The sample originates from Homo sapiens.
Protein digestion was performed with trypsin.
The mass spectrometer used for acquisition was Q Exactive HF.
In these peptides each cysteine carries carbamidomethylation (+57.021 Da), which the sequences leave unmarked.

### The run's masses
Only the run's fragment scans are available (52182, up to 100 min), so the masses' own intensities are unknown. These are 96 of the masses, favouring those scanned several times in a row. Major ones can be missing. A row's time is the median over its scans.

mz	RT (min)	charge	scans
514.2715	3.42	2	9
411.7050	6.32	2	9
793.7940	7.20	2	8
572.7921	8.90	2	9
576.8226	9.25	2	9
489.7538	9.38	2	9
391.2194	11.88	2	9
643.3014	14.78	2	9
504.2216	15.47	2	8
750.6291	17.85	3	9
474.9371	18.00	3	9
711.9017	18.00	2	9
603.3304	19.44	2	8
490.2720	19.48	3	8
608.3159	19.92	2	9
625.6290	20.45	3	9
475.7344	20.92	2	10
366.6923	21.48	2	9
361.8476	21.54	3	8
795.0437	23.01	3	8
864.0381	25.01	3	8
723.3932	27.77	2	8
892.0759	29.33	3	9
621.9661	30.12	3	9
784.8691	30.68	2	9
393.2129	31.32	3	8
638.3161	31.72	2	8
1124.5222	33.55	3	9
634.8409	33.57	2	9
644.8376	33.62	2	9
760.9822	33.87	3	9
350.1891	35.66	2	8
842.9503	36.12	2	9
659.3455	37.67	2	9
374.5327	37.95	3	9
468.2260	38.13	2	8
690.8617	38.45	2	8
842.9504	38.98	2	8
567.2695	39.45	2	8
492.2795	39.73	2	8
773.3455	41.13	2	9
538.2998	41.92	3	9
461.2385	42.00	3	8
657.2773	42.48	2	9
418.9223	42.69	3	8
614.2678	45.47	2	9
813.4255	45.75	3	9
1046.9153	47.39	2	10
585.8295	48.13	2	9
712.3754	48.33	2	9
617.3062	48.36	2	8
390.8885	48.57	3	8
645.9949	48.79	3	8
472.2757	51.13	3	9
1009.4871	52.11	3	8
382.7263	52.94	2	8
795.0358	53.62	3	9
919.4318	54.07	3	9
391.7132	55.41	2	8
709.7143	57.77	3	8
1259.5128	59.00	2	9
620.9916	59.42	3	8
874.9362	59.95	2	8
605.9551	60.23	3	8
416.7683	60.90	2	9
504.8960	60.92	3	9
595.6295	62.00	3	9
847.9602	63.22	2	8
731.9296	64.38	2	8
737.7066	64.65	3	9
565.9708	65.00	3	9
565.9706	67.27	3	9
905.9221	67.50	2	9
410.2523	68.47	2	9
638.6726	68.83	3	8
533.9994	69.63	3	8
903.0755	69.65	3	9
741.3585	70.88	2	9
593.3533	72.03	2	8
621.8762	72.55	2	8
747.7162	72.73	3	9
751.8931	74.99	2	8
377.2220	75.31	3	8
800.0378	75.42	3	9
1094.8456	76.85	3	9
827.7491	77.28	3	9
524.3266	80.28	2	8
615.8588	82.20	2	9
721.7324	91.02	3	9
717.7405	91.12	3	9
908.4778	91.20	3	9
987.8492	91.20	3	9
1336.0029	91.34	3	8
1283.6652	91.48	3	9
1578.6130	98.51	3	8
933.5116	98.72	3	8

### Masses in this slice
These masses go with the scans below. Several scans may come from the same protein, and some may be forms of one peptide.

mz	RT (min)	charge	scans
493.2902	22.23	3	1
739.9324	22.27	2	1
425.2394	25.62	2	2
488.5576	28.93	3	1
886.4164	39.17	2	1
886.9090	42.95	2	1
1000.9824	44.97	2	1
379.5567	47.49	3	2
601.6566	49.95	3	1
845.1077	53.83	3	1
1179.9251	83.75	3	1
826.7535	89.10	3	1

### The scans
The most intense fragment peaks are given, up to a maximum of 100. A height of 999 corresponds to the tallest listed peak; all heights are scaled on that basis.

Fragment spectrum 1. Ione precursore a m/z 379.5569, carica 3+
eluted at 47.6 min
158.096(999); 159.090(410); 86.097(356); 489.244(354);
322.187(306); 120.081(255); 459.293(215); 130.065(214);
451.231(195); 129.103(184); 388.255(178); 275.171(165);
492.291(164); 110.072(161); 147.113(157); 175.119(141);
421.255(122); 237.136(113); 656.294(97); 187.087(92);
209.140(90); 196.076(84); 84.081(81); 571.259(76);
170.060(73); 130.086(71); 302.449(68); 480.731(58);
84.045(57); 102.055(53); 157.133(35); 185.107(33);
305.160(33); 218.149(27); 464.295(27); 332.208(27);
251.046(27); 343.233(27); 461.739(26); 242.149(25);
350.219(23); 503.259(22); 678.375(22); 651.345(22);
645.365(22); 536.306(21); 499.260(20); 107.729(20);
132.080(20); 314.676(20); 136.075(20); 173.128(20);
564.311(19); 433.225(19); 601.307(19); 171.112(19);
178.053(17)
Peptide: HVLAAWALGAK
Confidence: 99%
Source protein: Dopamine beta-hydroxylase (DBH, P09172)
Fragment ions:
159.090 → W immonium
86.097 → L/I immonium
459.293 → y5
129.103 → y1-H2O
388.255 → y4
275.171 → y3
492.291 → b5
110.072 → H immonium
147.113 → y1
421.255 → b4
237.136 → b2
209.140 → a2
84.081 → K-NH3 immonium
130.086 → y1-NH3
218.149 → y2
464.295 → a5
332.208 → b3-H2O
242.149 → ALG internal
350.219 → b3
678.375 → b6
645.365 → y6
314.676 → y6-NH3^2

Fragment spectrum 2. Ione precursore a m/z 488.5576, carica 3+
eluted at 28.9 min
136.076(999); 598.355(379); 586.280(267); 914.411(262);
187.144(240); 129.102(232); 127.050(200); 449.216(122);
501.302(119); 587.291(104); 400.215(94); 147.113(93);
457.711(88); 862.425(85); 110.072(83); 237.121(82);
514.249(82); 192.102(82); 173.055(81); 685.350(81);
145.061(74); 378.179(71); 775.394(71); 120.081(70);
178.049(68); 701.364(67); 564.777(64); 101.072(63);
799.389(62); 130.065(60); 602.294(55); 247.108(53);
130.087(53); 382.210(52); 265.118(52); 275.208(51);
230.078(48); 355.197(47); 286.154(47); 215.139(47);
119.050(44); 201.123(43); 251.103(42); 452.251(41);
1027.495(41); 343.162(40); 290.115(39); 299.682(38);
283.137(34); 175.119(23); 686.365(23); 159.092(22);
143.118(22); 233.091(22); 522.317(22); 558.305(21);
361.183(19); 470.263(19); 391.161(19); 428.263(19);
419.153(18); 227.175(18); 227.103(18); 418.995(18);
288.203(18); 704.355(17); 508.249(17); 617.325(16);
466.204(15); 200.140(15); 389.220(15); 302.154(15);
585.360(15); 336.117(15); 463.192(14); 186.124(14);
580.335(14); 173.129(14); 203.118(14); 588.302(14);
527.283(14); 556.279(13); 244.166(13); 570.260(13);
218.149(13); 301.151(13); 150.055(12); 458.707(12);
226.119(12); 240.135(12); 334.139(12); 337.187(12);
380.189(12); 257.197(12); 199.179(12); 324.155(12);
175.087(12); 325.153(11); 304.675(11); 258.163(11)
Peptide: GDYTLN(deam)NVHACAK
Confidence: 95%
Source protein: Complement component C8 beta chain (C8B, P07358)
Fragment ions:
136.076 → Y immonium
586.280 → y5
914.411 → y8
187.144 → TL-CO internal
129.102 → y1-H2O
449.216 → y4
147.113 → y1
457.711 → y8^2
110.072 → H immonium
237.121 → YT-CO internal
514.249 → y9^2
173.055 → b2
685.350 → y6
145.061 → a2
378.179 → y3
564.777 → y10^2
799.389 → y7
247.108 → YT-H2O internal
130.087 → y1-NH3
265.118 → YT internal
230.078 → N(deam)N internal
215.139 → TL internal
201.123 → y2-NH3
1027.495 → y9
343.162 → LN(deam)N internal
419.153 → b4-H2O
466.204 → N(deam)NVH internal
200.140 → y2-H2O
336.117 → b3
218.149 → y2

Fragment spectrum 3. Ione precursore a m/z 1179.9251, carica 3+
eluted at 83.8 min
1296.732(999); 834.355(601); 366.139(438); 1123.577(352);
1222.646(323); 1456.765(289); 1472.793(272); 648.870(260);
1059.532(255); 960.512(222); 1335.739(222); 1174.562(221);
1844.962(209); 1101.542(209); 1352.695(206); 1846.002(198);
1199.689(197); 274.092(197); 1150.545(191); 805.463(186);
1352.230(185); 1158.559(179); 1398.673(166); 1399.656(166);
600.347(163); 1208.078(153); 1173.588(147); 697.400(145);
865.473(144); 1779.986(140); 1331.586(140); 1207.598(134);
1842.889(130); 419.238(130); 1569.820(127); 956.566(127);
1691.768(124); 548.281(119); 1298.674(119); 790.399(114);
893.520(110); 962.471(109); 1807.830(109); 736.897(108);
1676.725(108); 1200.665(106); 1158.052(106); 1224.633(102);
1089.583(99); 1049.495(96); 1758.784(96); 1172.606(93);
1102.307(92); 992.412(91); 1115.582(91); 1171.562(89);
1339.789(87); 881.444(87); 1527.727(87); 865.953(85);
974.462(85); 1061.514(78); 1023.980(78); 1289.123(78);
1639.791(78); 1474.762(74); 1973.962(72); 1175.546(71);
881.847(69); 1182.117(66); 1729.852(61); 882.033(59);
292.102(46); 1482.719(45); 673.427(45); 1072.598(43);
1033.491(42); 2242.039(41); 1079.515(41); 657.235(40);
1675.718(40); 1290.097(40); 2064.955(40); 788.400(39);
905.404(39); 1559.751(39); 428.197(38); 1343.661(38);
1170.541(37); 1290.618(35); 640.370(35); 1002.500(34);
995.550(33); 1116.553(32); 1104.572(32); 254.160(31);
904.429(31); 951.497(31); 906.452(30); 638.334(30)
Peptide: RPFGTCDPKDYLIEDGTVHLVYGILEEPFR as its M+1 isotope
Confidence: 90%
Source protein: Dopamine beta-hydroxylase (DBH, P09172)
Fragment ions:
834.355 → b7
1123.577 → y9
1222.646 → y10
1472.793 → y12
960.512 → y8
1335.739 → y11
1844.962 → y16
1352.230 → y23^2
1158.559 → b20^2 iso1
1173.588 → precursor-H2O^3
865.473 → y15^2
1207.598 → b21^2
419.238 → y3
548.281 → y4
790.399 → y6
1807.830 → b15
736.897 → y12^2
1158.052 → b20^2
974.462 → b17-H2O^2
1023.980 → b18-H2O^2
1289.123 → b22^2
1973.962 → y17
1182.117 → y20^2
2064.955 → b18
1559.751 → b27^2
254.160 → b2
904.429 → b15^2

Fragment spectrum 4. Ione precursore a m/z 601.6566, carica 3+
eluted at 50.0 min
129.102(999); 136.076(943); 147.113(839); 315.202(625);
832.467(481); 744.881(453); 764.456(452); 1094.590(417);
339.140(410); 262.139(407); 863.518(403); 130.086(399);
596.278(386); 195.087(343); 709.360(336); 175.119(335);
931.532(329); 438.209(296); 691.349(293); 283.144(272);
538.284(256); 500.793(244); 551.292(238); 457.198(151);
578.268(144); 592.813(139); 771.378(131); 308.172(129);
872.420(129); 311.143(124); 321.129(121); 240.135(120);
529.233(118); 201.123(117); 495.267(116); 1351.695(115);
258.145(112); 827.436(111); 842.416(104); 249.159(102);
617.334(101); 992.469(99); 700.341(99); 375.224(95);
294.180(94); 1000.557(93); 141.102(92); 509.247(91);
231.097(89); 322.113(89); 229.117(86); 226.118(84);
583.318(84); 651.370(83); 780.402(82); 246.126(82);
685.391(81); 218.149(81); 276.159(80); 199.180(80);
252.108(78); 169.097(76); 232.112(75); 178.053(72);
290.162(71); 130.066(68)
Peptide: HGLSNSIYVFVRDPAK
Confidence: 99%
Source protein: Mast/stem cell growth factor receptor Kit (KIT, P10721)
Fragment ions:
129.102 → y1-H2O
136.076 → Y immonium
147.113 → y1
315.202 → y3
832.467 → y7
744.881 → b13^2
1094.590 → y9
130.086 → y1-NH3
596.278 → b6
195.087 → b2
709.360 → b7
931.532 → y8
691.349 → b7-H2O
578.268 → b6-H2O
308.172 → b3
872.420 → b8
240.135 → GLS-H2O internal
201.123 → y2-NH3
258.145 → GLS internal
141.102 → PA-CO internal
509.247 → b5
685.391 → y6
218.149 → y2
169.097 → PA internal
290.162 → b3-H2O

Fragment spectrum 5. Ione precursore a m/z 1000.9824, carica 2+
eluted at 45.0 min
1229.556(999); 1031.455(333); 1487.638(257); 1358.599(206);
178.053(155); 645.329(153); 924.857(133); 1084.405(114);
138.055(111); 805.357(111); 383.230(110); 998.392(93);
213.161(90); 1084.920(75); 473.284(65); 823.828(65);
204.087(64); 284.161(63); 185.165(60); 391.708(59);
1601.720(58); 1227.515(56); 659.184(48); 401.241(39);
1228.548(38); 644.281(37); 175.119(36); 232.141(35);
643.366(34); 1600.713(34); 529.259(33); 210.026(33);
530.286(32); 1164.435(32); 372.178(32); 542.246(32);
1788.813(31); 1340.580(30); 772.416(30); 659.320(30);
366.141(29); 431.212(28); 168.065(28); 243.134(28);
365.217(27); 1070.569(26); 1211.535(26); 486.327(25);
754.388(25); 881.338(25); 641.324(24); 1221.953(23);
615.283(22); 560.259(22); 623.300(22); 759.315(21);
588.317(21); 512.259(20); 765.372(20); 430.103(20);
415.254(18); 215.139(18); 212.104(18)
Peptide: VISTLEEPTPQ(deam)CPTSQGR
Confidence: 98%
Source protein: Dopamine beta-hydroxylase (DBH, P09172)
Fragment ions:
1229.556 → y11
1031.455 → y9
1487.638 → y13
1358.599 → y12
645.329 → y6
805.357 → y7
383.230 → b4-H2O
213.161 → b2
185.165 → a2
1601.720 → y14 iso1
401.241 → b4
175.119 → y1
232.141 → y2
643.366 → b6
1600.713 → y14
372.178 → LEE internal
1788.813 → y16
1340.580 → y12-H2O
772.416 → b7
431.212 → STLE internal
243.134 → LE internal
1211.535 → y11-H2O
754.388 → b7-H2O
615.283 → y11^2
415.254 → ISTL internal
215.139 → TL internal

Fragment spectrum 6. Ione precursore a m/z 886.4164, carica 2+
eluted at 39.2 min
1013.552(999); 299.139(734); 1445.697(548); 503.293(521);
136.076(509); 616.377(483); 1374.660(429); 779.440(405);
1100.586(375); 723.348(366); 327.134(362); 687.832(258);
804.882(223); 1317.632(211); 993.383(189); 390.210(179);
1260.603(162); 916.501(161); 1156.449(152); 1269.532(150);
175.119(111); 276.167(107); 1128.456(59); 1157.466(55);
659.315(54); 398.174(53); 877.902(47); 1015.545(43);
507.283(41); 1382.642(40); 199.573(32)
Peptide: YYAGGCSPHYILNTR
Confidence: 99%
Source protein: Complement component C8 beta chain (C8B, P07358)
Fragment ions:
1013.552 → y8
299.139 → a2
1445.697 → y13
503.293 → y4
136.076 → Y immonium
616.377 → y5
1374.660 → y12
779.440 → y6
1100.586 → y9
723.348 → y13^2
327.134 → b2
687.832 → y12^2
804.882 → y14^2
1317.632 → y11
993.383 → b9
390.210 → y3
1260.603 → y10
916.501 → y7
1156.449 → b10
1269.532 → b11
175.119 → y1
276.167 → y2
1128.456 → a10
659.315 → y11^2
398.174 → b3
877.902 → precursor-NH3^2
507.283 → y8^2

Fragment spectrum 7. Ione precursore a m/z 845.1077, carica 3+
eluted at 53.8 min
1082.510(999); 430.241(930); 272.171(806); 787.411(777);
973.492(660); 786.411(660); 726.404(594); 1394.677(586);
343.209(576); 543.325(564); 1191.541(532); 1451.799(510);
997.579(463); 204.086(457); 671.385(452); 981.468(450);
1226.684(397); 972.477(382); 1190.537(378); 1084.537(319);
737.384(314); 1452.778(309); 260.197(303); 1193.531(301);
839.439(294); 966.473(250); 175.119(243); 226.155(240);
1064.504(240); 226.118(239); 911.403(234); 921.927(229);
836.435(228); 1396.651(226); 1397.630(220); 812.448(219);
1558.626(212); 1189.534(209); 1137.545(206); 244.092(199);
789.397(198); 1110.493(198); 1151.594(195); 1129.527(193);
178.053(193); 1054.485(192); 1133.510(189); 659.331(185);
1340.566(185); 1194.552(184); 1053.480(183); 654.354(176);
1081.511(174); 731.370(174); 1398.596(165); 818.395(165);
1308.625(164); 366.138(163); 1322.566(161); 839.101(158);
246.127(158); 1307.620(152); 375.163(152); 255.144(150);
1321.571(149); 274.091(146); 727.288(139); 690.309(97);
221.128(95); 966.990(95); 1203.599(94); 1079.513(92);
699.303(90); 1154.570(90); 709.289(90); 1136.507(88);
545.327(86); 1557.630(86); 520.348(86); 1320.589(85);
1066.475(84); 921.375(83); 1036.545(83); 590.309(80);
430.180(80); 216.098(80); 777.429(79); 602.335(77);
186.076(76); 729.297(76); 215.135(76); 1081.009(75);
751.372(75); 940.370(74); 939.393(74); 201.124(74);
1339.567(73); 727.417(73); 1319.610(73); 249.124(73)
Peptide: KPYNVESYTPQTQGKYEFILK
Confidence: 99%
Source protein: Complement component C8 beta chain (C8B, P07358)
Fragment ions:
1082.510 → b9
726.404 → y12^2
1451.799 → y12
997.579 → y8
981.468 → b8
1226.684 → y10
260.197 → y2
839.439 → precursor-NH3^3
966.473 → y16^2
226.155 → b2
1064.504 → b9-H2O
812.448 → y6
1137.545 → b19^2
1081.511 → b18^2 iso1
731.370 → b6
818.395 → b7
1308.625 → b11 iso1
839.101 → precursor-H2O^3
1307.620 → b11
375.163 → PYN internal
690.309 → PYNVES internal
1154.570 → y19^2
520.348 → y4
602.335 → b5
1081.009 → b18^2

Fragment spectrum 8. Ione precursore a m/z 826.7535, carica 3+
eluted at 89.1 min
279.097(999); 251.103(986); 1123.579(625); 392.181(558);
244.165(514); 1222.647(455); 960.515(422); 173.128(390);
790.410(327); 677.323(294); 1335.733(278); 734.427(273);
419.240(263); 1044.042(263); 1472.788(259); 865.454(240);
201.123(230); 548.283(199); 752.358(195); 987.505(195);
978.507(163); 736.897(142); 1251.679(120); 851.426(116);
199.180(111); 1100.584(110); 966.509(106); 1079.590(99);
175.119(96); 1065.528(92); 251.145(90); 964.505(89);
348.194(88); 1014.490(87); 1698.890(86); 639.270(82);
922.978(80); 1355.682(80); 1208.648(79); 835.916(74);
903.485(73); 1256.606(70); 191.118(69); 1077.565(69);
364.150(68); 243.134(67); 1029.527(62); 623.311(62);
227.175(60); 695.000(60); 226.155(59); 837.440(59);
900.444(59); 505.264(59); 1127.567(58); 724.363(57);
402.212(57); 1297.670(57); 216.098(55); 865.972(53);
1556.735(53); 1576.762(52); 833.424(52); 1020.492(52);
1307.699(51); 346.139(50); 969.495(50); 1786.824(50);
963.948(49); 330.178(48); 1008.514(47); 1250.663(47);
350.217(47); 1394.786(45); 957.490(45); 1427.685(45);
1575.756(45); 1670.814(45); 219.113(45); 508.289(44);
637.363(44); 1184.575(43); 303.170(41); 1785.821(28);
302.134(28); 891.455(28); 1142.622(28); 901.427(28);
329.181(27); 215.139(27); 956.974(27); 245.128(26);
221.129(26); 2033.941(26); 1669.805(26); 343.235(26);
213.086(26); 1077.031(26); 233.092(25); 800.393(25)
Peptide: DYLIEDGTVHLVYGILEEPFR
Confidence: 99%
Source protein: Dopamine beta-hydroxylase (DBH, P09172)
Fragment ions:
279.097 → b2
251.103 → a2
1123.579 → y9
392.181 → b3
1222.647 → y10
960.515 → y8
173.128 → TV-CO internal
790.410 → y6
677.323 → y5
1335.733 → y11
419.240 → y3
1044.042 → y18^2
1472.788 → y12
201.123 → TV internal
548.283 → y4
987.505 → y17^2
978.507 → y17-H2O^2
736.897 → y12^2
199.180 → LI-CO internal
1100.584 → y19^2
175.119 → y1
922.978 → y16^2
1355.682 → b12
835.916 → b15-H2O^2
903.485 → y7
1256.606 → b11
243.134 → IE internal
227.175 → LI internal
505.264 → b4
402.212 → y3-NH3
1576.762 → b14 iso1
350.217 → VHL internal
1575.756 → b14
215.139 → IE-CO internal
245.128 → PF internal

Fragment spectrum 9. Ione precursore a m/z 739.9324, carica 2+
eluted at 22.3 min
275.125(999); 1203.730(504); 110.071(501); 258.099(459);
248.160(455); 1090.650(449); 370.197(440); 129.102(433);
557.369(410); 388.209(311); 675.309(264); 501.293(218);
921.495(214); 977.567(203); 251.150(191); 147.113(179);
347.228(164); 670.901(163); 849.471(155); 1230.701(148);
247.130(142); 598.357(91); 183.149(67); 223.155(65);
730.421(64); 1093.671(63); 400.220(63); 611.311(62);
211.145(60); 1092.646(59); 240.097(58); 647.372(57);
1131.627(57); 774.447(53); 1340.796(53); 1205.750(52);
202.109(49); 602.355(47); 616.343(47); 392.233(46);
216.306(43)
Peptide: HHIIKYEPIVTK as its M+1 isotope
Confidence: 99%
Source protein: Dopamine beta-hydroxylase (DBH, P09172)
Fragment ions:
275.125 → b2
1203.730 → y10
110.071 → H immonium
248.160 → y2
1090.650 → y9
370.197 → b3-H2O
129.102 → y1-H2O
557.369 → y5
388.209 → b3
501.293 → b4
921.495 → b7
977.567 → y8
251.150 → HI internal
147.113 → y1
347.228 → y3
670.901 → y11^2
849.471 → y7
1230.701 → b10
247.130 → a2
183.149 → PI-CO internal
223.155 → HI-CO internal
730.421 → precursor-H2O^2
211.145 → PI internal
1131.627 → b9
774.447 → b6-H2O
1340.796 → y11

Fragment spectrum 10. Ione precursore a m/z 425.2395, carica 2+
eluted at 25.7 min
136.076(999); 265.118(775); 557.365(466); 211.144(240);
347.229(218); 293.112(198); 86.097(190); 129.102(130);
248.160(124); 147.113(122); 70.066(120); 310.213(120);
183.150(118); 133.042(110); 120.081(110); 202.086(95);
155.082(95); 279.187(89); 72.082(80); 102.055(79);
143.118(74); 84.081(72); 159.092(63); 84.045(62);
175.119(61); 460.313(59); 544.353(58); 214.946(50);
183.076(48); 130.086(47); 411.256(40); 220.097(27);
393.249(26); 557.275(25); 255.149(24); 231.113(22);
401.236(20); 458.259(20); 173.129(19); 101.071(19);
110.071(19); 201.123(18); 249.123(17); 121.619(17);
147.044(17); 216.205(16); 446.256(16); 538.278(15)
Peptide: YEPIVTK
Confidence: 99%
Source protein: Dopamine beta-hydroxylase (DBH, P09172)
Fragment ions:
136.076 → Y immonium
265.118 → a2
557.365 → y5
211.144 → PI internal
347.229 → y3
293.112 → b2
86.097 → L/I immonium
129.102 → y1-H2O
248.160 → y2
147.113 → y1
70.066 → P immonium
310.213 → PIV internal
183.150 → PI-CO internal
279.187 → y5^2
72.082 → V immonium
102.055 → E immonium
84.081 → K-NH3 immonium
84.045 → E-H2O immonium
460.313 → y4
130.086 → y1-NH3
173.129 → VT-CO internal
201.123 → VT internal

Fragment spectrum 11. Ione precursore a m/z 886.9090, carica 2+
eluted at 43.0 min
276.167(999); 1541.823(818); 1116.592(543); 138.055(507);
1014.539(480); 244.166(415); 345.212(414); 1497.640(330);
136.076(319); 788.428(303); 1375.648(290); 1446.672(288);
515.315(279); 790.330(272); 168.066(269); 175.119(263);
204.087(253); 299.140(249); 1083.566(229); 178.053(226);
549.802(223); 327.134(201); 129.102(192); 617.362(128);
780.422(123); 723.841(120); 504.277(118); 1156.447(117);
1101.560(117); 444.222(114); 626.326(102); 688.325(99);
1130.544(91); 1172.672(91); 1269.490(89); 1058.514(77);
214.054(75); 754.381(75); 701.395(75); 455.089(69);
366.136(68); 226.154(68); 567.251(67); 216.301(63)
Compared with scan 6, the neutral mass is about 0.99 Da heavier. The peaks in common include scan 6's b2, b10, y1 and y2. Moved by the same mass: that scan's y4 to 504.277, y5 to 617.362, y6 to 780.422, y8 to 1014.539, y9 to 1101.560.
Peptide: YYAGGCSPHYILN(deam)TR
Confidence: 99%
Source protein: Complement component C8 beta chain (C8B, P07358)
Fragment ions:
276.167 → y2
1014.539 → y8
1497.640 → b13
136.076 → Y immonium
1375.648 → y12
1446.672 → y13
175.119 → y1
299.140 → a2
1083.566 → y9-H2O
327.134 → b2
617.362 → y5
780.422 → y6
723.841 → y13^2
504.277 → y4
1156.447 → b10
1101.560 → y9
688.325 → y12^2

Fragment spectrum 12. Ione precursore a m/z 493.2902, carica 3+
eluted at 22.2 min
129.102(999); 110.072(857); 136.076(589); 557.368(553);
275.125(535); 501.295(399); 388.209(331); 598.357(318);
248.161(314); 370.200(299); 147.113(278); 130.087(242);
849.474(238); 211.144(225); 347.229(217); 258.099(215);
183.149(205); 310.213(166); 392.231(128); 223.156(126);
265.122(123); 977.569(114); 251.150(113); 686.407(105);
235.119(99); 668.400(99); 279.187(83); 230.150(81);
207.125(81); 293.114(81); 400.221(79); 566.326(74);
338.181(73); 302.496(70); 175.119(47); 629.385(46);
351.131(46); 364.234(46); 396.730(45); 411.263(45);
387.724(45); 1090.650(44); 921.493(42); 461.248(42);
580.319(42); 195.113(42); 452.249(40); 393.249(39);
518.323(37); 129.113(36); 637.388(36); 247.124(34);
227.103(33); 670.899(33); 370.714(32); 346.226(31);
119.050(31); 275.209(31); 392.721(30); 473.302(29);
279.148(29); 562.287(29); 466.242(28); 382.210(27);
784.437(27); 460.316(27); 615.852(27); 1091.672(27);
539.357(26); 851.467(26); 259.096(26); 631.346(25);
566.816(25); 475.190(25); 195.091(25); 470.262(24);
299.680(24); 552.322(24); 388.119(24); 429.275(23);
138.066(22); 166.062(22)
Against scan 10, the neutral mass is about 628.38 Da heavier. The peaks in common include scan 10's y1, y2, y3, y4, y5 and y5^2. Moved by the same mass: scan 10's b2 to 921.493 (b7 here).
Peptide: HHIIKYEPIVTK
Confidence: 99%
Source protein: Dopamine beta-hydroxylase (DBH, P09172)
Fragment ions:
129.102 → y1-H2O
110.072 → H immonium
136.076 → Y immonium
557.368 → y5
275.125 → b2
501.295 → b4
388.209 → b3
248.161 → y2
370.200 → b3-H2O
147.113 → y1
130.087 → y1-NH3
849.474 → y7
211.144 → PI internal
347.229 → y3
183.149 → PI-CO internal
310.213 → PIV internal
977.569 → y8
251.150 → b4^2
686.407 → y6
668.400 → y6-H2O
279.187 → y5^2
230.150 → y2-H2O
293.114 → YE internal
566.326 → b9^2
629.385 → b5
364.234 → HII internal
396.730 → b6^2
411.263 → PIVT internal
387.724 → b6-H2O^2
1090.650 → y9
921.493 → b7
461.248 → b7^2
452.249 → b7-H2O^2
227.103 → EP internal
670.899 → y11^2
460.316 → y4
615.852 → b10^2
539.357 → y5-H2O
138.066 → b2^2

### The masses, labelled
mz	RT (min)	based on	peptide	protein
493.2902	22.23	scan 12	HHIIKYEPIVTK	DBH
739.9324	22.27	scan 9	HHIIKYEPIVTK as its M+1 isotope	DBH
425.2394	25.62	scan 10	YEPIVTK	DBH
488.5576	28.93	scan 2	GDYTLN(deam)NVHACAK	C8B
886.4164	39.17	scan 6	YYAGGCSPHYILNTR	C8B
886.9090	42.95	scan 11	YYAGGCSPHYILN(deam)TR	C8B
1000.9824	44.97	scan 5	VISTLEEPTPQ(deam)CPTSQGR	DBH
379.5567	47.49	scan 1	HVLAAWALGAK	DBH
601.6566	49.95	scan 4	HGLSNSIYVFVRDPAK	KIT
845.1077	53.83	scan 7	KPYNVESYTPQTQGKYEFILK	C8B
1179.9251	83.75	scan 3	RPFGTCDPKDYLIEDGTVHLVYGILEEPFR as its M+1 isotope	DBH
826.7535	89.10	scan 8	DYLIEDGTVHLVYGILEEPFR	DBH

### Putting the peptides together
- Scans 1, 3, 5, 8, 9, 10 and 12: 6 peptides of Dopamine beta-hydroxylase (DBH, P09172). These scans cover residues 149-178, 244-255, 297-307 and 585-602 of its 617 residues.
- Scans 2, 6, 7 and 11: 3 peptides of Complement component C8 beta chain (C8B, P07358). These scans cover residues 195-209, 212-232 and 368-380 of its 591 residues.